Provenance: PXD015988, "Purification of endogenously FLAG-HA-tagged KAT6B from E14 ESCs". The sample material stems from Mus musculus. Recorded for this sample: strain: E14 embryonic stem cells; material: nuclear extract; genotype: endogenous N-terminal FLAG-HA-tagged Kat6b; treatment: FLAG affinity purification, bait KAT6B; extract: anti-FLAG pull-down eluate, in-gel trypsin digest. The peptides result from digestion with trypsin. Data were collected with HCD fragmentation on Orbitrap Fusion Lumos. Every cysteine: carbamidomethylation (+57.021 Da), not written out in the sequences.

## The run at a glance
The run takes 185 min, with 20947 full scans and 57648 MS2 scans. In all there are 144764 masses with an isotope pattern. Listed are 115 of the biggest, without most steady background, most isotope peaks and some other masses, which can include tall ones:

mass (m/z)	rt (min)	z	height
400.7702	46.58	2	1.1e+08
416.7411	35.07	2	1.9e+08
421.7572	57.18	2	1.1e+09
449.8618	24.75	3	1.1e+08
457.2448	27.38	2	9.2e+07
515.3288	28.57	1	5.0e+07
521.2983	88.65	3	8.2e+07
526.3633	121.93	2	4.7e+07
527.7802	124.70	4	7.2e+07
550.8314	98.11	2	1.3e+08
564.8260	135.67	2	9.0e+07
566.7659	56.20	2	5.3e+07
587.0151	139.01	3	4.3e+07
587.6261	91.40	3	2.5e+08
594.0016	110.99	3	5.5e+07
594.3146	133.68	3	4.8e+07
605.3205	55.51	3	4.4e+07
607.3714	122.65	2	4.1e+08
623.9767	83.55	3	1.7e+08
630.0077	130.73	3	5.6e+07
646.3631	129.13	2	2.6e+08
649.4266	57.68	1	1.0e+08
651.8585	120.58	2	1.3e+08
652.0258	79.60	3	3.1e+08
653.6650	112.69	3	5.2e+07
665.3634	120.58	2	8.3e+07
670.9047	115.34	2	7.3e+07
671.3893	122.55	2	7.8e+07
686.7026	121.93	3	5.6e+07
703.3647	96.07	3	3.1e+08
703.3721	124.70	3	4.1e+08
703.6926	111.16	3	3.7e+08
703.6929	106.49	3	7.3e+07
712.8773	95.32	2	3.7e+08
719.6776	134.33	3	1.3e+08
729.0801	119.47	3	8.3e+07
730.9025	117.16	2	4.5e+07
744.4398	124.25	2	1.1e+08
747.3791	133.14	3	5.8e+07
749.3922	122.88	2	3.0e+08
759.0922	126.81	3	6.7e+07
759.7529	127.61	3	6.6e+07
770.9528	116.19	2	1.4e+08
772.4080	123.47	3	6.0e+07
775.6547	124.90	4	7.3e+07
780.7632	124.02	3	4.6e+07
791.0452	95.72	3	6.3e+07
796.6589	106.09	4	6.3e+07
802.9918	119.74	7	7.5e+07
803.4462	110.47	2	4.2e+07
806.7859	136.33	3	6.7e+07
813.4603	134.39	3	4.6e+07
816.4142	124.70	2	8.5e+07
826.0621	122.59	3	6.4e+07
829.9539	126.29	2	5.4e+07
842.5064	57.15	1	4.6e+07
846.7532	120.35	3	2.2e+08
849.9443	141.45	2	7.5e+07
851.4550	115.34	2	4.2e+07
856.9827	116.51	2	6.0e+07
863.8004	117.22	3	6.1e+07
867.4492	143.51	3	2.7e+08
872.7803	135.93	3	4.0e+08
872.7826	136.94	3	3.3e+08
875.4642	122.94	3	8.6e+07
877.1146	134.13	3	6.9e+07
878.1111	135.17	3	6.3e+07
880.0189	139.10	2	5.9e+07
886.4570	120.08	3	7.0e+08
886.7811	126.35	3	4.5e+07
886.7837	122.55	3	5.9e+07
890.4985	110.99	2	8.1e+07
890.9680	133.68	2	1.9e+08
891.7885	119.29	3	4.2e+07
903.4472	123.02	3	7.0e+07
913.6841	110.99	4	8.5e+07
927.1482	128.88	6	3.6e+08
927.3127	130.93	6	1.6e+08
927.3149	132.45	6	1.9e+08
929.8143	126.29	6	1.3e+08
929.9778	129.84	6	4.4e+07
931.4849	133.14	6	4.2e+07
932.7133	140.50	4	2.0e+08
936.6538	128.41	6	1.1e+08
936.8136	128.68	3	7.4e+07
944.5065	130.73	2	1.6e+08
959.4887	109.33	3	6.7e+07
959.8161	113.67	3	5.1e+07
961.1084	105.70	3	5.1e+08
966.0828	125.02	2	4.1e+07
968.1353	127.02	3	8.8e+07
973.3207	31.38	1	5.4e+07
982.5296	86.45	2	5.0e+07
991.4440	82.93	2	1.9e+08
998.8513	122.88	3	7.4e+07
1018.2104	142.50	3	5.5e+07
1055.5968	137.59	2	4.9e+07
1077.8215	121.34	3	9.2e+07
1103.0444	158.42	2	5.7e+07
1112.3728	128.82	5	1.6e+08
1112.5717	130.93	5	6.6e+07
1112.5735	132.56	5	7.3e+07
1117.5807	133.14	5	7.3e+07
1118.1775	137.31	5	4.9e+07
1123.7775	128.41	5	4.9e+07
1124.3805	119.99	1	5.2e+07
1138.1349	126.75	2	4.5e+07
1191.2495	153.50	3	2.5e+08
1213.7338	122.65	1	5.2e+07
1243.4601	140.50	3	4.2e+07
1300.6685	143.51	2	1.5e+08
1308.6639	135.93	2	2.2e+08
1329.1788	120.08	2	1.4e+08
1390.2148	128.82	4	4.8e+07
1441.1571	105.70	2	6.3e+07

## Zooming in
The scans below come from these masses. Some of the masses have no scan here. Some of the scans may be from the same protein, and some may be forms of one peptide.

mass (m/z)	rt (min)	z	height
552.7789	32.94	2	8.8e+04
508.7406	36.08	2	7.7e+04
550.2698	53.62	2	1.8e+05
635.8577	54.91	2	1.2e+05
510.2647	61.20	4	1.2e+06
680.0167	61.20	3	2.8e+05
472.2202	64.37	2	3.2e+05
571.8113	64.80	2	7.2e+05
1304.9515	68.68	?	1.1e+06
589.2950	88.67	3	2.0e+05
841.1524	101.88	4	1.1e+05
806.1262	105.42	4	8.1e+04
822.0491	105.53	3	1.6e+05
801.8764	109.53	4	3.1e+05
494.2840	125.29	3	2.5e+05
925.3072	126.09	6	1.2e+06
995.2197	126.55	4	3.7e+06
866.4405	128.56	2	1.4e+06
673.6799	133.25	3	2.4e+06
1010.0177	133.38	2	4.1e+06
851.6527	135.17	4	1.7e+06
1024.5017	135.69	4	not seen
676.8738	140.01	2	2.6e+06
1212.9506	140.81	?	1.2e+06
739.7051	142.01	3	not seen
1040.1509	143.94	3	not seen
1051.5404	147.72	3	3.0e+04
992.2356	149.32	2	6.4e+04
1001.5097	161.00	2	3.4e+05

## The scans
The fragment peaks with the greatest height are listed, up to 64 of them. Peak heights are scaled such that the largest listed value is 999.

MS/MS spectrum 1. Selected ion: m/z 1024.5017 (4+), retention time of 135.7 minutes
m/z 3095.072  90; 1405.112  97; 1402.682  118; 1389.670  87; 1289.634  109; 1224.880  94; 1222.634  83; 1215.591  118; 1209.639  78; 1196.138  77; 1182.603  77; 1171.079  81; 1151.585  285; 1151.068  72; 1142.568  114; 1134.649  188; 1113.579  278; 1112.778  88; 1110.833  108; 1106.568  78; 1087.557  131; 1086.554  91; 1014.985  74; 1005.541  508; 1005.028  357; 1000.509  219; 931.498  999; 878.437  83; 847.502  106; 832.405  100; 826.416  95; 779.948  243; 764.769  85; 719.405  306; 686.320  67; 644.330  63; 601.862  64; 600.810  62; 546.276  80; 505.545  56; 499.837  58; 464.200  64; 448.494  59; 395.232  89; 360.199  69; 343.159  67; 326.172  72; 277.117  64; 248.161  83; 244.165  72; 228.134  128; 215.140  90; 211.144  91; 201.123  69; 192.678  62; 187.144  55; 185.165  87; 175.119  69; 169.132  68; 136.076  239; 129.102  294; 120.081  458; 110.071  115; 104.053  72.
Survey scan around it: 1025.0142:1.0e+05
Best hit: KCLIDQELLSMANFEEYFPLDSDTVSTVKPGAVFTK picked at isotope +2
Estimated confidence: 55%
Alternative assignments: KCLIDQELLSMAN[Deamidated]FEEYFPLDSDTVSTVKPGAVFTK picked at isotope +1 - 30%
Assigned peaks (first sequence): 248.161 y2+; 395.232 y3+; 719.405 y7+; 360.199 y7++; 847.502 y8+; 1134.649 y11+; 826.416 y16++; 931.498 y18++; 1005.028 y19++; 1086.554 y20++; 1151.068 y21++; 1215.591 y22++; 1000.509 b8+; 1113.579 b9+; 600.810 b10++; 1402.682 b12+; 832.405 b14++; 129.102 y1-H2O+; 1142.568 y21-NH3++; 1182.603 b10-H2O+; 201.123 int LS; 211.144 int PL; 228.134 int GAV; 277.117 int FE; 104.053 imm(M); 120.081 imm(F); 136.076 imm(Y)

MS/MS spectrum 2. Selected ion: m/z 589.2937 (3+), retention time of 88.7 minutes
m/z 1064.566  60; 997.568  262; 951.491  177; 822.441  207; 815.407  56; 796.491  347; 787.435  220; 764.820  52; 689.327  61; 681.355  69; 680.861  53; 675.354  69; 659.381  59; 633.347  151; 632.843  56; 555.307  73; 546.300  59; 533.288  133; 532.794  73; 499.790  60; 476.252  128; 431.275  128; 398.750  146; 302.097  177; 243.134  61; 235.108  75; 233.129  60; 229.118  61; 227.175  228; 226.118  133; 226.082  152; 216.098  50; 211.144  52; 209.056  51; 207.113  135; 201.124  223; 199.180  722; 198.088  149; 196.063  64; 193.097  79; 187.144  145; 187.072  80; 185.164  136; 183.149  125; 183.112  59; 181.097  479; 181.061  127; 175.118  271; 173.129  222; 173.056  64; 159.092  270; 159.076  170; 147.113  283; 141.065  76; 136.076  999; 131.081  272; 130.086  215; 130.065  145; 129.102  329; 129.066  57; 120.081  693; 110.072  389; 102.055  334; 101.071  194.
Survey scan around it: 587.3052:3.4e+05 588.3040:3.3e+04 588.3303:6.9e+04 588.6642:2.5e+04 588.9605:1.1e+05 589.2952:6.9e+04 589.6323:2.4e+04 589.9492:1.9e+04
Best hit: ENEQSLLEYLDKQR picked at isotope +1
Estimated confidence: 85%
Alternative assignments: ENEQ[Deamidated]SLLEYLDKQR - 10%
Assigned peaks (first sequence): 175.118 y1+; 431.275 y3+; 546.300 y4+; 659.381 y5+; 822.441 y6+; 951.491 y7+; 476.252 y7++; 1064.566 y8+; 532.794 y8++; 632.843 y10++; 226.082 b2-H2O+; 102.055 a1+; 216.098 a2+; 101.071 imm(Q); 136.076 imm(Y); 633.347 y10++ 13C

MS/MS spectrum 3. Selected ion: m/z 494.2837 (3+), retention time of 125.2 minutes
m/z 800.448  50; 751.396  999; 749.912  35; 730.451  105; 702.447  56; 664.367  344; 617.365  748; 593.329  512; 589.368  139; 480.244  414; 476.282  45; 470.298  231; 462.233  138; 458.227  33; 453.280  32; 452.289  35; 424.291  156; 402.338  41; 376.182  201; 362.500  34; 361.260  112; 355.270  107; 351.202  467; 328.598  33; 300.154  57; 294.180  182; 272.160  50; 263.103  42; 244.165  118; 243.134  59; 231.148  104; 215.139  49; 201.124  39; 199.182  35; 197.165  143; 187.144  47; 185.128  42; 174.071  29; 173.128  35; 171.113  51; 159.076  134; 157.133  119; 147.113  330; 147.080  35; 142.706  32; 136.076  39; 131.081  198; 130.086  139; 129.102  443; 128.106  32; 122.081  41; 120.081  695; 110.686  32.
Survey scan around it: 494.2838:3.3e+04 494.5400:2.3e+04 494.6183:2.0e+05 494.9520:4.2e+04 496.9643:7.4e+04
Best hit: KIIDFLSALEGFK
Estimated confidence: 99%
Assigned peaks: 147.113 y1+; 294.180 y2+; 351.202 y3+; 480.244 y4+; 593.329 y5+; 664.367 y6+; 751.396 y7+; 355.270 b3+; 470.298 b4+; 617.365 b5+; 730.451 b6+; 129.102 y1-H2O+; 130.086 y1-NH3+; 462.233 y4-H2O+; 452.289 b4-H2O+; 800.448 b7-NH3+; 589.368 a5+; 131.081 int SA-CO; 157.133 int AL-CO; 159.076 int SA; 173.128 int LS-CO; 185.128 int AL; 201.124 int LS; 215.139 int LE-CO; 243.134 int LE; 263.103 int DF; 272.160 int LSA; 300.154 int LEG; 120.081 imm(F)

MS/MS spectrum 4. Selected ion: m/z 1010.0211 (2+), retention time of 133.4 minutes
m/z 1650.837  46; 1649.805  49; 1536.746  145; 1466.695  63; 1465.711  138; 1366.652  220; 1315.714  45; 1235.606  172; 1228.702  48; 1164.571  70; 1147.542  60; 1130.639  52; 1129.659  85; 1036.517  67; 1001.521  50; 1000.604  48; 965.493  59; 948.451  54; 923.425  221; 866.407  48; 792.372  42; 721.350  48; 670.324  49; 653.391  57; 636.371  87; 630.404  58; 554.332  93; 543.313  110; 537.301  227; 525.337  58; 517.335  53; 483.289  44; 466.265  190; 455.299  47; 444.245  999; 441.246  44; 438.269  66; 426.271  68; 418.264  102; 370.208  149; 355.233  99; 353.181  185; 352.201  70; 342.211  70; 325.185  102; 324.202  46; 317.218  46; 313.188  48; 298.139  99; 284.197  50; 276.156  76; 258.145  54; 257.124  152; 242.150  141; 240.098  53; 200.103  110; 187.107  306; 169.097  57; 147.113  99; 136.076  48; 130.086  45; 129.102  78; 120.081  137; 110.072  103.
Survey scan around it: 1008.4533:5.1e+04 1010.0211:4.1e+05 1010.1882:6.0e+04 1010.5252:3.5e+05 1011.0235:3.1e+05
Best hit: QAGLLAVMAQLGCYVPAEK
Estimated confidence: 99%
Assigned peaks: 147.113 y1+; 276.156 y2+; 444.245 y4+; 543.313 y5+; 866.407 y7+; 923.425 y8+; 1036.517 y9+; 1164.571 y10+; 1235.606 y11+; 1366.652 y12+; 1465.711 y13+; 1536.746 y14+; 200.103 b2+; 257.124 b3+; 370.208 b4+; 483.289 b5+; 554.332 b6+; 653.391 b7+; 129.102 y1-H2O+; 130.086 y1-NH3+; 258.145 y2-H2O+; 1147.542 y10-NH3+; 240.098 b3-NH3+; 352.201 b4-H2O+; 353.181 b4-NH3+; 466.265 b5-NH3+; 537.301 b6-NH3+; 636.371 b7-NH3+; 342.211 a4+; 455.299 a5+; 1001.521 parent-NH3++; 169.097 int PA; 242.150 int QL; 284.197 int GLL; 298.139 int PAE; 313.188 int AQL; 355.233 int AGLL; 136.076 imm(Y)

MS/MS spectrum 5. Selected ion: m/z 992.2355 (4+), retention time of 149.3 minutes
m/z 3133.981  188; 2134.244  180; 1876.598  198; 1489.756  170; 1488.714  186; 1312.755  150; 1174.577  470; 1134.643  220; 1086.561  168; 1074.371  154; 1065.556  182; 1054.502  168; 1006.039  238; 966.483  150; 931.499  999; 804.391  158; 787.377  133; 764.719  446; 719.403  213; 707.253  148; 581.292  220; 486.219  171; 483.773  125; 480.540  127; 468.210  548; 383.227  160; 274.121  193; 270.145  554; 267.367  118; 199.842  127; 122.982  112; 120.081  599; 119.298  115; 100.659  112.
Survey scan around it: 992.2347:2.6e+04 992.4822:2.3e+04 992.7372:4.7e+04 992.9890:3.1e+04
Best hit: CLIDQELLSMANFEEYFPLDSDTVSTVKPGAVFTK picked at isotope +1
Estimated confidence: 55%
Alternative assignments: anything else - 45%
Assigned peaks: 719.403 y7+; 1134.643 y11+; 931.499 y18++; 1086.561 y20++; 274.121 b2+; 486.219 int IDQE; 120.081 imm(F)

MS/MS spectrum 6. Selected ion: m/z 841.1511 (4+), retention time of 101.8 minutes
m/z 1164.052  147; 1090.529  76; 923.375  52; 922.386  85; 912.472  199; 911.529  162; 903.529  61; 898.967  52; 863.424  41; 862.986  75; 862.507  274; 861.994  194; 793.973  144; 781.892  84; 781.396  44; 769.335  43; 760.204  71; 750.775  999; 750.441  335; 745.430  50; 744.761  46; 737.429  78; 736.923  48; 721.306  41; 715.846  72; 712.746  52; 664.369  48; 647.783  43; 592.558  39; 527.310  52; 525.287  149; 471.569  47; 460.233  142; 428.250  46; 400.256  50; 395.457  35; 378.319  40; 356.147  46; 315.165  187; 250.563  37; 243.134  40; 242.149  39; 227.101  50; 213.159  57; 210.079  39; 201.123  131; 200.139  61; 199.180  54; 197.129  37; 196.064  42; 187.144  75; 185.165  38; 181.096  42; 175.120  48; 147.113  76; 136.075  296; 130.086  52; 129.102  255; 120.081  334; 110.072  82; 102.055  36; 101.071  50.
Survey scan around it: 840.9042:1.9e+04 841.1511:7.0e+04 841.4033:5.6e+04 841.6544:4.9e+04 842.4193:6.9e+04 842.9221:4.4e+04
Best hit: RRPDHPEFNPTTLYVPEEFLNSCTPGMR picked at isotope +1
Estimated confidence: 60%
Alternative assignments: RRPDHPEFN[Deamidated]PTTLYVPEEFLNSCTPGMR - 20%; anything else - 20%
Assigned peaks (first sequence): 175.120 y1+; 460.233 y4+; 721.306 y6+; 922.386 y8+; 769.335 y13++; 525.287 b4+; 781.396 b13++; 912.472 b15++; 647.783 y11-NH3++; 715.846 b12-H2O++; 315.165 int LNS; 356.147 int PEE; 102.055 imm(E); 110.072 imm(H); 120.081 imm(F); 136.075 imm(Y); 781.892 b13++ 13C

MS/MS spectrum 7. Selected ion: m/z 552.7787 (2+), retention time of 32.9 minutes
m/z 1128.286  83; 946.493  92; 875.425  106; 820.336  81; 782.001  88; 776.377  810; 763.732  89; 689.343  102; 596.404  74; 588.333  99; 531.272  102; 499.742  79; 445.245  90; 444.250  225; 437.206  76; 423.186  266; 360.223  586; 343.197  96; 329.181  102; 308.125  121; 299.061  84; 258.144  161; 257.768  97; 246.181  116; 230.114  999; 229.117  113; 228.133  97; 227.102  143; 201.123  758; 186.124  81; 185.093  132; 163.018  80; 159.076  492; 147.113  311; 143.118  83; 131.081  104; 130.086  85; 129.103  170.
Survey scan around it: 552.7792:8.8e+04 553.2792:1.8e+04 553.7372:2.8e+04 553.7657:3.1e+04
Best hit: SAAVSASSPEAK
Estimated confidence: 99%
Assigned peaks: 147.113 y1+; 444.250 y4+; 531.272 y5+; 689.343 y7+; 776.377 y8+; 946.493 y10+; 159.076 b2+; 230.114 b3+; 329.181 b4+; 129.103 y1-H2O+; 130.086 y1-NH3+; 201.123 y2-NH3+; 131.081 a2+; 185.093 int SP; 227.102 int PE; 258.144 int AVS

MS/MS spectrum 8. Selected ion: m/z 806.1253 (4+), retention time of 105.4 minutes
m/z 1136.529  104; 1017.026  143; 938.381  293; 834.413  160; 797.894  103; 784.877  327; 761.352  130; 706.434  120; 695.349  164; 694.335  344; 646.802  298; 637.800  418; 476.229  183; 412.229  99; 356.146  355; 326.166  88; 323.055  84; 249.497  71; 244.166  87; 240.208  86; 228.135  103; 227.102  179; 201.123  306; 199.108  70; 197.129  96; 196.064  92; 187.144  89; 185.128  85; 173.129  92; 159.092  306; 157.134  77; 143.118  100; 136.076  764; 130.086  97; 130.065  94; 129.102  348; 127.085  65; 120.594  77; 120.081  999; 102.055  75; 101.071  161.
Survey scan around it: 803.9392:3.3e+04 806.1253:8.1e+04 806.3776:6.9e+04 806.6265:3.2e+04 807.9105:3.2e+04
Best hit: RPDHPEFNPTTLYVPEEFLNSCTPGM[Oxidation]R picked at isotope +1
Estimated confidence: 60%
Alternative assignments: anything else - 40%
Assigned peaks: 476.229 y4+; 938.381 y8+; 646.802 b11++; 784.877 b13++; 834.413 b14++; 412.229 y4-CH4SO+; 637.800 b11-H2O++; 694.335 b12-H2O++; 197.129 int VP; 199.108 int PT; 227.102 int PE; 228.135 int LN; 356.146 int PEE; 102.055 imm(E); 120.081 imm(F); 136.076 imm(Y)

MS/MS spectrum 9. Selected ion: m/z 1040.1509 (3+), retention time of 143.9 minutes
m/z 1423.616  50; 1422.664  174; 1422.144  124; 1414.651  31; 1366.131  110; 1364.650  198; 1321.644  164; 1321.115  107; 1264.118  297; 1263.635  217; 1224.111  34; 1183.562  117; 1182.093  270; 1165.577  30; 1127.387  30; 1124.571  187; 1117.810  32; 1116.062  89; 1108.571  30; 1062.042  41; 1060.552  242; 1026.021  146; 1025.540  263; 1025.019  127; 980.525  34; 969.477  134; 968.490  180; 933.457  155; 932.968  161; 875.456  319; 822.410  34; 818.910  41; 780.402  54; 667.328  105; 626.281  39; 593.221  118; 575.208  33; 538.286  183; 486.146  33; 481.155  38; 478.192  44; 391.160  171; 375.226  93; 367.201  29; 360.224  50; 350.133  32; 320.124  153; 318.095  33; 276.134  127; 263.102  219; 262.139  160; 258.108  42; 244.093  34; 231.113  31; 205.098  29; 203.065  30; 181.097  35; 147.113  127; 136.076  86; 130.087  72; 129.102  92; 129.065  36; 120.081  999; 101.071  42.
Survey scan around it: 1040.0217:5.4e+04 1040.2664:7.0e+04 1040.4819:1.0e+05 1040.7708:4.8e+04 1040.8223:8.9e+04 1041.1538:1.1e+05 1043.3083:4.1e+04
Best hit: AGFDSDYDQALADIRENEQSLLEYLDK
Estimated confidence: 99%
Assigned peaks: 147.113 y1+; 262.139 y2+; 375.226 y3+; 538.286 y4+; 667.328 y5+; 780.402 y6+; 980.525 y8+; 1108.571 y9+; 818.910 y13++; 875.456 y14++; 932.968 y15++; 968.490 y16++; 1025.019 y17++; 1060.552 y18++; 1124.571 y19++; 1182.093 y20++; 1263.635 y21++; 1321.115 y22++; 1364.650 y23++; 1422.144 y24++; 129.065 b2+; 276.134 b3+; 391.160 b4+; 478.192 b5+; 593.221 b6+; 129.102 y1-H2O+; 130.087 y1-NH3+; 1116.062 y19-NH3++; 575.208 b6-H2O+; 101.071 a2+; 203.065 int DS; 205.098 int GF; 244.093 int DQ; 258.108 int EQ; 263.102 int FD; 318.095 int DSD; 320.124 int GFD; 350.133 int FDS; 481.155 int DSDY; 120.081 imm(F); 136.076 imm(Y)

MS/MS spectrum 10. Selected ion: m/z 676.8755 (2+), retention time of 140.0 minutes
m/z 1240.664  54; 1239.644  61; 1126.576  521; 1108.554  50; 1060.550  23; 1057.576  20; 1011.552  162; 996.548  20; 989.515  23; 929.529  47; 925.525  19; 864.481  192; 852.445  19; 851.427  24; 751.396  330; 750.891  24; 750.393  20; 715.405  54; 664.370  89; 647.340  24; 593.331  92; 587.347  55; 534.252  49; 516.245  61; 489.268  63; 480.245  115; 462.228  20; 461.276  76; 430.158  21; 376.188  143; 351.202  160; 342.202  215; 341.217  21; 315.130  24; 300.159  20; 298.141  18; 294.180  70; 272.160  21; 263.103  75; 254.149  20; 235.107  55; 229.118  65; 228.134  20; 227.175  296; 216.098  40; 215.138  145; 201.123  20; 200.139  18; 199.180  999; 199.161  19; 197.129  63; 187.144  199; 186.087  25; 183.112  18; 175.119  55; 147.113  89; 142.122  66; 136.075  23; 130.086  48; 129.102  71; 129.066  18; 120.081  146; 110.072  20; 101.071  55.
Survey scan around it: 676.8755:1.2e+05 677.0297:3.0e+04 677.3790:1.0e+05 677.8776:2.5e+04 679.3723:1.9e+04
Relative to scan 3, this peptide measures about 128.09 Da lighter. Shared peaks include scan 3's y1+, y2+, y3+, y4+, y5+, y6+ and y7+. Shifted by that mass: that scan's b3+ to 227.175 (b2+ here), b4+ to 342.202 (b3+ here), b5+ to 489.268 (b4+ here).
Best hit: IIDFLSALEGFK
Estimated confidence: 99%
Assigned peaks: 147.113 y1+; 294.180 y2+; 351.202 y3+; 480.245 y4+; 593.331 y5+; 664.370 y6+; 751.396 y7+; 864.481 y8+; 1011.552 y9+; 1126.576 y10+; 227.175 b2+; 342.202 b3+; 489.268 b4+; 129.102 y1-H2O+; 130.086 y1-NH3+; 647.340 y6-NH3+; 199.180 a2+; 461.276 a4+; 183.112 int LS-H2O; 201.123 int LS; 229.118 int ID; 235.107 int DF-CO; 254.149 int LSA-H2O; 263.103 int DF; 272.160 int LSA; 376.188 int IDF; 120.081 imm(F)

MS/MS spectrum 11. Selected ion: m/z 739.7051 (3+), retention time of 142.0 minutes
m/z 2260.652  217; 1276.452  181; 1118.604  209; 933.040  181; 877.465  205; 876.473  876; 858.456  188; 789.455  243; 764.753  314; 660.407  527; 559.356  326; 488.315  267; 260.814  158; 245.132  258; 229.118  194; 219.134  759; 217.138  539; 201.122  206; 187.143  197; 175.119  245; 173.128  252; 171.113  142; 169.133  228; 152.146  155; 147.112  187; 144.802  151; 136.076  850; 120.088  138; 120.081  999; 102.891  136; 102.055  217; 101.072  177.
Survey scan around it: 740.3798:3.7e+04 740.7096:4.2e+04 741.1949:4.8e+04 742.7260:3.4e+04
Best hit: IMSGESTFFVELSETASILR
Estimated confidence: 90%
Assigned peaks: 175.119 y1+; 488.315 y4+; 559.356 y5+; 660.407 y6+; 789.455 y7+; 876.473 y8+; 1118.604 y10+; 245.132 b2+; 858.456 y8-H2O+; 217.138 a2+; 173.128 int LS-CO; 201.122 int LS; 229.118 int VE; 102.055 imm(E); 120.081 imm(F)

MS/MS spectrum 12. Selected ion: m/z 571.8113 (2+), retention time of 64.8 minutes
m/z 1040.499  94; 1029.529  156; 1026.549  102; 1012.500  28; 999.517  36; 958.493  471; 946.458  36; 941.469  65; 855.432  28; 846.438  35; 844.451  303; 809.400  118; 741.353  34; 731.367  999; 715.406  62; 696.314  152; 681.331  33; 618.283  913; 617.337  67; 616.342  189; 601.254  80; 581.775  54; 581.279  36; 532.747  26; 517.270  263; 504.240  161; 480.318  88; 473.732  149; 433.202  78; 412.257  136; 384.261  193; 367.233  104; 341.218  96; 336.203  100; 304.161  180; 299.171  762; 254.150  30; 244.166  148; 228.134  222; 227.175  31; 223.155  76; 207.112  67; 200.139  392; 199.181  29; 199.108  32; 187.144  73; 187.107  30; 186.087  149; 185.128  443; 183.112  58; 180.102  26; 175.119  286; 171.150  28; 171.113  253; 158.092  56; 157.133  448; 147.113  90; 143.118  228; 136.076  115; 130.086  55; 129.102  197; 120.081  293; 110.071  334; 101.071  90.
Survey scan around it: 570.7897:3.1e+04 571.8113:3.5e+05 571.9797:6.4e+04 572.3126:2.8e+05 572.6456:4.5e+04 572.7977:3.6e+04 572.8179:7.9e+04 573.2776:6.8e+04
Best hit: LANLINAEER
Estimated confidence: 99%
Assigned peaks: 175.119 y1+; 304.161 y2+; 433.202 y3+; 504.240 y4+; 618.283 y5+; 731.367 y6+; 844.451 y7+; 958.493 y8+; 1029.529 y9+; 185.128 b2+; 299.171 b3+; 412.257 b4+; 158.092 y1-NH3+; 601.254 y5-NH3+; 941.469 y8-NH3+; 1012.500 y9-NH3+; 157.133 a2+; 384.261 a4+; 186.087 int AN; 199.181 int LI-CO; 200.139 int NL-CO; 227.175 int LI; 228.134 int NL; 341.218 int NLI
Apparently also in the isolation window: AVLM[Oxidation]EKPDVVVGTPSR, charge 3, m/z 571.98; its peaks: 171.113 b2+; 517.270 y5+; 616.342 y6+; 715.406 y7+; 999.517 b9+; 1026.549 y10+

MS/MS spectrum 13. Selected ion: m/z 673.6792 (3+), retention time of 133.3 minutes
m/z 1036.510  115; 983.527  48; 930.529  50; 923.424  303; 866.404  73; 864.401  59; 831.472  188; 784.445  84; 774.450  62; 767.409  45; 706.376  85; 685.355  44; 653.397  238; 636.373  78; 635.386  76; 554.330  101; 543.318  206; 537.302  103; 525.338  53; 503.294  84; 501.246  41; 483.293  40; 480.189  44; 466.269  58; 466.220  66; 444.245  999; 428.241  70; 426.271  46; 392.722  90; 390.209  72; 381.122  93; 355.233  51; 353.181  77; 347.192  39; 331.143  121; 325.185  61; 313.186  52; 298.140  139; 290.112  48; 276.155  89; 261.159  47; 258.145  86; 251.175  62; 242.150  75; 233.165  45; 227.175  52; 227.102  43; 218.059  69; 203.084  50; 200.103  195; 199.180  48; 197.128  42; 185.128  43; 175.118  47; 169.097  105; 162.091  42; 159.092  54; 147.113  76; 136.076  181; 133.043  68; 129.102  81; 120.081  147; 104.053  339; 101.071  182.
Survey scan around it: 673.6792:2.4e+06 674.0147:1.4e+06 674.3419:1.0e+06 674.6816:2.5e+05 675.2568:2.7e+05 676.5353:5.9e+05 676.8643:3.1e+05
Same neutral mass as scan 4, in a different charge state and at about the same time. The peaks in common include that scan's b7+, y1+, y2+, y4+, y5+, y7+, y8+ and y9+.
Best hit: QAGLLAVMAQLGCYVPAEK
Estimated confidence: 90%
Assigned peaks: 147.113 y1+; 276.155 y2+; 347.192 y3+; 444.245 y4+; 543.318 y5+; 706.376 y6+; 866.404 y7+; 923.424 y8+; 1036.510 y9+; 200.103 b2+; 483.293 b5+; 554.330 b6+; 653.397 b7+; 784.445 b8+; 983.527 b10+; 129.102 y1-H2O+; 258.145 y2-H2O+; 353.181 b4-NH3+; 466.269 b5-NH3+; 537.302 b6-NH3+; 635.386 b7-H2O+; 636.373 b7-NH3+; 767.409 b8-NH3+; 101.071 a1+; 169.097 int PA; 185.128 int LA; 197.128 int VP; 199.180 int LL-CO; 203.084 int MA; 218.059 int GC; 227.175 int LL; 242.150 int QL; 298.140 int PAE; 313.186 int AQL; 331.143 int MAQ; 355.233 int AGLL; 381.122 int GCY; 480.189 int GCYV; 104.053 imm(M); 133.043 imm(C(cam)); 136.076 imm(Y)

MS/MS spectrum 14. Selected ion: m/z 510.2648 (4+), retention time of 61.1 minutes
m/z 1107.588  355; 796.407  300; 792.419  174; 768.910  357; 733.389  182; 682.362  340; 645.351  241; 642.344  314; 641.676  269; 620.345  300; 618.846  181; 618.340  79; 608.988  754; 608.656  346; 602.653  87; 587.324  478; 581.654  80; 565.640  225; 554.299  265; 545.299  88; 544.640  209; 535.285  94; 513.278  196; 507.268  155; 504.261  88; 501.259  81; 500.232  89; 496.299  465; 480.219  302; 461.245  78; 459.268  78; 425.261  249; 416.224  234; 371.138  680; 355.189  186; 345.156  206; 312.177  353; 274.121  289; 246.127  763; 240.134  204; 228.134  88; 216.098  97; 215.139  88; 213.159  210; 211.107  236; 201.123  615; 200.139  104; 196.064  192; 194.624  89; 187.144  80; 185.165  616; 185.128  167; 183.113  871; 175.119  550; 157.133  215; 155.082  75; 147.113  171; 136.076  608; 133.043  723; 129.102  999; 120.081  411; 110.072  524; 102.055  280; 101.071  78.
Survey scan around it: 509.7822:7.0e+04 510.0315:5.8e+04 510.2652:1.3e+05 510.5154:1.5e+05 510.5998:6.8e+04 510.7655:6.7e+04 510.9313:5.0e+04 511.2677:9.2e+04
Best hit: EVCLATEKPTINGEAIHR
Estimated confidence: 99%
Assigned peaks: 175.119 y1+; 312.177 y2+; 425.261 y3+; 496.299 y4+; 682.362 y6+; 796.407 y7+; 1107.588 y10+; 554.299 y10++; 618.340 y11++; 733.389 y13++; 768.910 y14++; 545.299 y10-H2O++; 211.107 b2-H2O+; 371.138 b3-H2O+; 102.055 a1+; 201.123 a2+; 345.156 int CLA; 110.072 imm(H); 133.043 imm(C(cam))

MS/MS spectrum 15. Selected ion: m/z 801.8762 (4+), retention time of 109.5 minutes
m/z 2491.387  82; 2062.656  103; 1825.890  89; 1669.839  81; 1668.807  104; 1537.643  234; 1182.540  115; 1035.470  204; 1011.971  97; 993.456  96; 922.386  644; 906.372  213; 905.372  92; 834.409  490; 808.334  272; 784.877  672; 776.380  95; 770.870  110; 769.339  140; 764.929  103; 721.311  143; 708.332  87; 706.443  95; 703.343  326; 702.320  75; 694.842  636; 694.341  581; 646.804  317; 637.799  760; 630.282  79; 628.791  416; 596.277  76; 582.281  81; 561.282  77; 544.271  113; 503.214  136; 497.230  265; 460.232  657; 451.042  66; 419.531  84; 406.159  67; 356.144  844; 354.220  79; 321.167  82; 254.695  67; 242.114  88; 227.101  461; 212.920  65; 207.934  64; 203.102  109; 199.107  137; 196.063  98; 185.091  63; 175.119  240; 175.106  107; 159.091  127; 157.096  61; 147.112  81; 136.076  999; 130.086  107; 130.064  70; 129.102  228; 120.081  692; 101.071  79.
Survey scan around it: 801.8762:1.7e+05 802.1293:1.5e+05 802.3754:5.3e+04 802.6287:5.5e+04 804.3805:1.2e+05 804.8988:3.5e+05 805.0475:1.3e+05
Best hit: RPDHPEFNPTTLYVPEEFLNSCTPGMR
Estimated confidence: 99%
Assigned peaks: 175.119 y1+; 460.232 y4+; 561.282 y5+; 721.311 y6+; 808.334 y7+; 922.386 y8+; 1035.470 y9+; 1182.540 y10+; 769.339 y13++; 993.456 b8+; 497.230 b8++; 596.277 b10++; 646.804 b11++; 703.343 b12++; 784.877 b13++; 834.409 b14++; 1011.971 b17++; 905.372 y8-NH3+; 637.799 b11-H2O++; 694.341 b12-H2O++; 694.842 b12-NH3++; 175.106 int TT-CO; 185.091 int TT-H2O; 199.107 int PT; 203.102 int TT; 227.101 int PE; 356.144 int PEE; 406.159 int EEF; 503.214 int PEEF; 120.081 imm(F); 136.076 imm(Y)

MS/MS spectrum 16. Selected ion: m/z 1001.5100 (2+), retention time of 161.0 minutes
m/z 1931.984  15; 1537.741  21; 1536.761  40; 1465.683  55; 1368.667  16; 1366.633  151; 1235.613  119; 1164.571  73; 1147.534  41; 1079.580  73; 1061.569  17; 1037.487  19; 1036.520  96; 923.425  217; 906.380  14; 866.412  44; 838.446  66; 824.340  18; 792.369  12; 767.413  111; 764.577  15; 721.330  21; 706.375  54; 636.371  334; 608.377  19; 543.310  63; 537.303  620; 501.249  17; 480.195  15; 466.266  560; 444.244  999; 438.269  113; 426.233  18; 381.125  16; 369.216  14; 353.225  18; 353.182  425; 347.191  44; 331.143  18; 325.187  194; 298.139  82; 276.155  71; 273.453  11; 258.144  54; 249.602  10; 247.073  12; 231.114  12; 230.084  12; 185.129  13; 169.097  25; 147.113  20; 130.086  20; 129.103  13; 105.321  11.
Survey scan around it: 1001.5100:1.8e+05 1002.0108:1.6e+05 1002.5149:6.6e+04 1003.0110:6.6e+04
Compared with scan 13, the neutral mass is about 17.01 Da lighter. Shared peaks include that scan's y2+, y3+, y4+, y5+, y6+, y7+, y8+ and y9+. Shifted by that mass: scan 13's b7+ to 636.371.
Best hit: [Gln->pyro-Glu]-QAGLLAVMAQLGCYVPAEK
Estimated confidence: 99%
Assigned peaks: 147.113 y1+; 276.155 y2+; 347.191 y3+; 444.244 y4+; 543.310 y5+; 706.375 y6+; 866.412 y7+; 923.425 y8+; 1036.520 y9+; 1164.571 y10+; 1235.613 y11+; 1366.633 y12+; 1536.761 y14+; 353.182 b4+; 466.266 b5+; 537.303 b6+; 636.371 b7+; 767.413 b8+; 838.446 b9+; 1079.580 b11+; 129.103 y1-H2O+; 130.086 y1-NH3+; 258.144 y2-H2O+; 426.233 y4-H2O+; 1147.534 y10-NH3+; 1061.569 b11-H2O+; 325.187 a4+; 438.269 a5+; 608.377 a7+; 169.097 int PA; 185.129 int LA; 231.114 int VM; 298.139 int PAE; 331.143 int MAQ; 381.125 int GCY

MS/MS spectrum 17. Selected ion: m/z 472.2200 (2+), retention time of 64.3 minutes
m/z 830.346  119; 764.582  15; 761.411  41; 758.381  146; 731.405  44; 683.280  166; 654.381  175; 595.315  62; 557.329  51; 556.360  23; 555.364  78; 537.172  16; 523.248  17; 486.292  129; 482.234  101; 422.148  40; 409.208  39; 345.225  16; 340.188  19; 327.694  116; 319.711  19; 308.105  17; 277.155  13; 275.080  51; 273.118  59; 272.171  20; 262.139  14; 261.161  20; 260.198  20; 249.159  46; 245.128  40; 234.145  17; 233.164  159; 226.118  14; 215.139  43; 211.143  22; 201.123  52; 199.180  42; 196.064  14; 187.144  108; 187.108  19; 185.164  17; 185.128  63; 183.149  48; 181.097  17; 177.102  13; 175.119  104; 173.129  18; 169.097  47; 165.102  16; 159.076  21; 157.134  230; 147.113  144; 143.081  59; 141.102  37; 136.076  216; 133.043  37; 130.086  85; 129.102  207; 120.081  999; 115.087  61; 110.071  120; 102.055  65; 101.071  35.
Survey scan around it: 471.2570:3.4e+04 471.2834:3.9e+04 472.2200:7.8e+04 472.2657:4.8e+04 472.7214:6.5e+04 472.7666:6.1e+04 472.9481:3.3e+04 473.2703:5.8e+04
Best hit: LFCNFDK
Estimated confidence: 99%
Assigned peaks: 147.113 y1+; 262.139 y2+; 409.208 y3+; 523.248 y4+; 683.280 y5+; 830.346 y6+; 261.161 b2+; 129.102 y1-H2O+; 130.086 y1-NH3+; 233.164 a2+; 422.148 int FCN; 537.172 int CNFD; 120.081 imm(F); 133.043 imm(C(cam))

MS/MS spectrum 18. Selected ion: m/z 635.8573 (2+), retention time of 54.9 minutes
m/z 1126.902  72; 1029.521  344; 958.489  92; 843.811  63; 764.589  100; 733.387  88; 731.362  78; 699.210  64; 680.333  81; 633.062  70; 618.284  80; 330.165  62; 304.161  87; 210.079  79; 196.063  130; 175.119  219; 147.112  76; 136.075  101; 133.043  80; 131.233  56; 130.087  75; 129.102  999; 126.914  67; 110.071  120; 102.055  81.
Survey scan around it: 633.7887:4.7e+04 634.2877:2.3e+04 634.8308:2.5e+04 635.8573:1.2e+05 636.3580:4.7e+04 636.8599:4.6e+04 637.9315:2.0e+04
Against scan 12, this peptide measures about 128.09 Da heavier. Shared peaks include scan 12's y1+, y2+, y5+, y6+, y8+ and y9+.
Best hit: KLANLINAEER
Estimated confidence: 99%
Assigned peaks: 175.119 y1+; 304.161 y2+; 618.284 y5+; 731.362 y6+; 958.489 y8+; 1029.521 y9+; 102.055 imm(E)

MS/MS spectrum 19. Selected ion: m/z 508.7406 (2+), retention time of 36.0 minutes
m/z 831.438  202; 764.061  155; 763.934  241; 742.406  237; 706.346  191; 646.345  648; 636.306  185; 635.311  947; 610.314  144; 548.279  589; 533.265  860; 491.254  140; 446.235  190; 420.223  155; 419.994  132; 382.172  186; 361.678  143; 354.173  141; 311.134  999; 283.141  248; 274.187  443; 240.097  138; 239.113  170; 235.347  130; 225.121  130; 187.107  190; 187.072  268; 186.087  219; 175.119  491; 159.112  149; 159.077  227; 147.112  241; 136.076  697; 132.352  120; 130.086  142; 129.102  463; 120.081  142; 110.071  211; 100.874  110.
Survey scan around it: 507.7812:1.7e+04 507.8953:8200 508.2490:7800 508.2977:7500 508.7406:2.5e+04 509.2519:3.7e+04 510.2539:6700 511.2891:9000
Best hit: [Gln->pyro-Glu]-QGAAASGASASR
Estimated confidence: 99%
Assigned peaks: 175.119 y1+; 420.223 y4+; 491.254 y5+; 548.279 y6+; 635.311 y7+; 706.346 y8+; 240.097 b3+; 311.134 b4+; 382.172 b5+; 283.141 a4+

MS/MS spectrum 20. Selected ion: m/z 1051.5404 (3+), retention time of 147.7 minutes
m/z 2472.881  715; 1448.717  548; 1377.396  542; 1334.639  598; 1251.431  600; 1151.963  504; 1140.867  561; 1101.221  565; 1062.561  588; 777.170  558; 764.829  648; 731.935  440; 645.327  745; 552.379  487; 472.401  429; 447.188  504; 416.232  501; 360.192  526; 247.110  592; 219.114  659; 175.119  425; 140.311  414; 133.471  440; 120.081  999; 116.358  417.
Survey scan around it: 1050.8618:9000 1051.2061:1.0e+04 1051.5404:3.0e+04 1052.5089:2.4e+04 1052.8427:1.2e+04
Best hit: M[Oxidation]VLDAVTLNNLEIFLNGTNGSTEGTLLER picked at isotope +2
Estimated confidence: 80%
Alternative assignments: anything else - 20%
Assigned peaks: 175.119 y1+; 1062.561 y10+; 1334.639 y13+; 1448.717 y14+; 247.110 b2+; 360.192 b3+; 645.327 b6+; 219.114 a2+; 120.081 imm(F)

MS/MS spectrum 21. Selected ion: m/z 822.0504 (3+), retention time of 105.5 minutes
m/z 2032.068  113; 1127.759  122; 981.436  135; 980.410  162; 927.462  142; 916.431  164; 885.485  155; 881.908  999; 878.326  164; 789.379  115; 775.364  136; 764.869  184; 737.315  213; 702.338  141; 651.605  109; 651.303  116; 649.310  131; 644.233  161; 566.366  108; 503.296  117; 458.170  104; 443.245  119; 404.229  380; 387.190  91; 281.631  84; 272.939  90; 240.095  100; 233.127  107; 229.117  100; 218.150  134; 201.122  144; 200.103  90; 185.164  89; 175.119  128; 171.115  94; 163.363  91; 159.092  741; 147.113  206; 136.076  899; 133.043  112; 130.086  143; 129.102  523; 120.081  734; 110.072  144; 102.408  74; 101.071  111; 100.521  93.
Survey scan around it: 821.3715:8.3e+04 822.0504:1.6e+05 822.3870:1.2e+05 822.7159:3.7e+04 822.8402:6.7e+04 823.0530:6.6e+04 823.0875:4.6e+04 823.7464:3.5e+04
Best hit: ASSSAQAVPPSSCDFSPGDLVWAK
Estimated confidence: 90%
Assigned peaks: 147.113 y1+; 218.150 y2+; 404.229 y3+; 503.296 y4+; 885.485 y8+; 443.245 y8++; 881.908 y16++; 702.338 b8+; 129.102 y1-H2O+; 130.086 y1-NH3+; 201.122 y2-NH3+; 171.115 int AV; 200.103 int AQ; 229.117 int DL; 644.233 int PPSSCD; 101.071 imm(Q); 120.081 imm(F); 133.043 imm(C(cam)); 159.092 imm(W)

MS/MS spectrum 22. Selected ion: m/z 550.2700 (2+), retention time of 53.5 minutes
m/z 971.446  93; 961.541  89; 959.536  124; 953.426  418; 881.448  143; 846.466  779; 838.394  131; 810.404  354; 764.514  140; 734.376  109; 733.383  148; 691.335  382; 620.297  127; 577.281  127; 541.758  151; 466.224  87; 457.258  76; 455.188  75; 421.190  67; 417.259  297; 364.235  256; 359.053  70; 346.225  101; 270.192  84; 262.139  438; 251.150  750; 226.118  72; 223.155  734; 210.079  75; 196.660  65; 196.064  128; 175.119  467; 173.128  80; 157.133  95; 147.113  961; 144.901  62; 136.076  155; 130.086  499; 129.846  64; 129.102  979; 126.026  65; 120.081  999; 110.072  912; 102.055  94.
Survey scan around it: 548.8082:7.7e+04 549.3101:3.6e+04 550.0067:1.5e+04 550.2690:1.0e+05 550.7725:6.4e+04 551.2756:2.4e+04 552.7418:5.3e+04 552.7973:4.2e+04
Relative to scan 17, this peptide measures about 156.10 Da heavier. Recurring here: that scan's y1+ and y2+. Shifted by that mass: scan 17's b2+ to 417.259 (b3+ here).
Best hit: RLFCNFDK
Estimated confidence: 99%
Assigned peaks: 147.113 y1+; 262.139 y2+; 270.192 b2+; 417.259 b3+; 577.281 b4+; 691.335 b5+; 838.394 b6+; 953.426 b7+; 129.102 y1-H2O+; 130.086 y1-NH3+; 810.404 a6+; 541.758 parent-NH3++; 421.190 int LFC; 120.081 imm(F)
Apparently also in the isolation window: HLIIGVSSDR, charge 2, m/z 548.81; its peaks: 175.119 y1+; 251.150 b2+; 364.235 b3+; 620.297 y6+; 733.383 y7+; 846.466 y8+

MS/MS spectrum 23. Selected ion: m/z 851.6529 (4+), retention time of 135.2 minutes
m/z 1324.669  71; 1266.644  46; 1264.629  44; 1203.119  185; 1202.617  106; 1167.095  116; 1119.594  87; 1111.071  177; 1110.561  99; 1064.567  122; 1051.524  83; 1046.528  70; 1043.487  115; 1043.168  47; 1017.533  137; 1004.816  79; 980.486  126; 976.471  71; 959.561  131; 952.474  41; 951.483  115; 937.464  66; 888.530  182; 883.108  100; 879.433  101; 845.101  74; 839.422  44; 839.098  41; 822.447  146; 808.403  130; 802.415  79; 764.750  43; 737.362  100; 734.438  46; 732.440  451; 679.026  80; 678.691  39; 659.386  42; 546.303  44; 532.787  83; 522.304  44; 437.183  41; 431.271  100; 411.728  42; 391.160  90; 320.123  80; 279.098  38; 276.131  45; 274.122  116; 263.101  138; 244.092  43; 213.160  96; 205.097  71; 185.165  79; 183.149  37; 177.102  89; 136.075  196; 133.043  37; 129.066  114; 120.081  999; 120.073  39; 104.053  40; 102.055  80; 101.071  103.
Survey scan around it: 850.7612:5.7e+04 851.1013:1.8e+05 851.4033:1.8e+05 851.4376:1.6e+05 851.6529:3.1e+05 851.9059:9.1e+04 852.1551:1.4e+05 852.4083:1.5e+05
Best hit: AGFDSDYDQALADIRENEQSLLEYLDKQR picked at isotope +1
Estimated confidence: 65%
Alternative assignments: AGFDSDYDQ[Deamidated]ALADIRENEQSLLEYLDKQR - 20%; anything else - 15%
Assigned peaks (first sequence): 431.271 y3+; 546.303 y4+; 659.386 y5+; 822.447 y6+; 411.728 y6++; 951.483 y7+; 1064.567 y8+; 532.787 y8++; 1017.533 y16++; 678.691 y16+++; 1110.561 y18++; 1167.095 y19++; 1202.617 y20++; 1266.644 y21++; 883.108 y22+++; 937.464 y23+++; 1004.816 y25+++; 1043.168 y26+++; 129.066 b2+; 276.131 b3+; 391.160 b4+; 952.474 y15-NH3++; 101.071 a2+; 177.102 int GF-CO; 205.097 int GF; 244.092 int DQ; 263.101 int FD; 279.098 int DY; 320.123 int GFD; 102.055 imm(E); 120.081 imm(F); 136.075 imm(Y); 679.026 y16+++ 13C; 1111.071 y18++ 13C; 1203.119 y20++ 13C

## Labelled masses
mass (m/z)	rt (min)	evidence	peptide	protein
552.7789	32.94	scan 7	SAAVSASSPEAK	Msh6
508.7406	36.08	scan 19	[Gln->pyro-Glu]-QGAAASGASASR	Msh6
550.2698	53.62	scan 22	RLFCNFDK	Msh6
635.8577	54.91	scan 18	KLANLINAEER	Msh6
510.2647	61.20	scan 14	EVCLATEKPTINGEAIHR	Msh6
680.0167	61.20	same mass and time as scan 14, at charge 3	EVCLATEKPTINGEAIHR	Msh6
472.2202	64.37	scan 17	LFCNFDK	Msh6
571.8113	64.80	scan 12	LANLINAEER	Msh6
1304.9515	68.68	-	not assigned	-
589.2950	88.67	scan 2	ENEQSLLEYLDKQR picked at isotope +1	Msh6
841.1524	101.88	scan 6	RRPDHPEFNPTTLYVPEEFLNSCTPGMR picked at isotope +1 (uncertain)	Msh6, if the peptide is right
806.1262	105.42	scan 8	RPDHPEFNPTTLYVPEEFLNSCTPGM[Oxidation]R picked at isotope +1 (uncertain)	Msh6, if the peptide is right
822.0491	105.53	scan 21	ASSSAQAVPPSSCDFSPGDLVWAK	Msh6
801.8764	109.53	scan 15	RPDHPEFNPTTLYVPEEFLNSCTPGMR	Msh6
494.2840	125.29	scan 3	KIIDFLSALEGFK	Msh6
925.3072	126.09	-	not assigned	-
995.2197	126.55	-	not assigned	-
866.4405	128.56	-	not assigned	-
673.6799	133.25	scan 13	QAGLLAVMAQLGCYVPAEK	Msh6
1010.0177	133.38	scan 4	QAGLLAVMAQLGCYVPAEK	Msh6
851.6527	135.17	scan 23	AGFDSDYDQALADIRENEQSLLEYLDKQR picked at isotope +1 (uncertain)	Msh6
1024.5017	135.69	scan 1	KCLIDQELLSMANFEEYFPLDSDTVSTVKPGAVFTK picked at isotope +2 (uncertain)	Msh6
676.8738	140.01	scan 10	IIDFLSALEGFK	Msh6
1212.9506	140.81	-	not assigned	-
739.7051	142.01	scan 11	IMSGESTFFVELSETASILR	Msh6
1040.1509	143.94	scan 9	AGFDSDYDQALADIRENEQSLLEYLDK	Msh6
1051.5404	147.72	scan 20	M[Oxidation]VLDAVTLNNLEIFLNGTNGSTEGTLLER picked at isotope +2 (uncertain)	Msh6, if the peptide is right
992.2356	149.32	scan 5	CLIDQELLSMANFEEYFPLDSDTVSTVKPGAVFTK picked at isotope +1 (uncertain)	Msh6, if the peptide is right
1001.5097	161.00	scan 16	[Gln->pyro-Glu]-QAGLLAVMAQLGCYVPAEK	Msh6

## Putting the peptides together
- Scans 1, 2, 3, 4, 7, 9, 10, 11, 12, 13, 14, 15, 16, 17, 18, 19, 21, 22 and 23: 17 peptides of DNA mismatch repair protein Msh6 (Msh6, P54276). These scans cover residues 30-41, 56-67, 76-99, 384-410, 690-725, 851-863, 928-956, 1011-1021, 1032-1039, 1144-1162, 1181-1200 and 1333-1350 of its 1358 residues. Scans 5, 6, 8 and 20 may belong here too.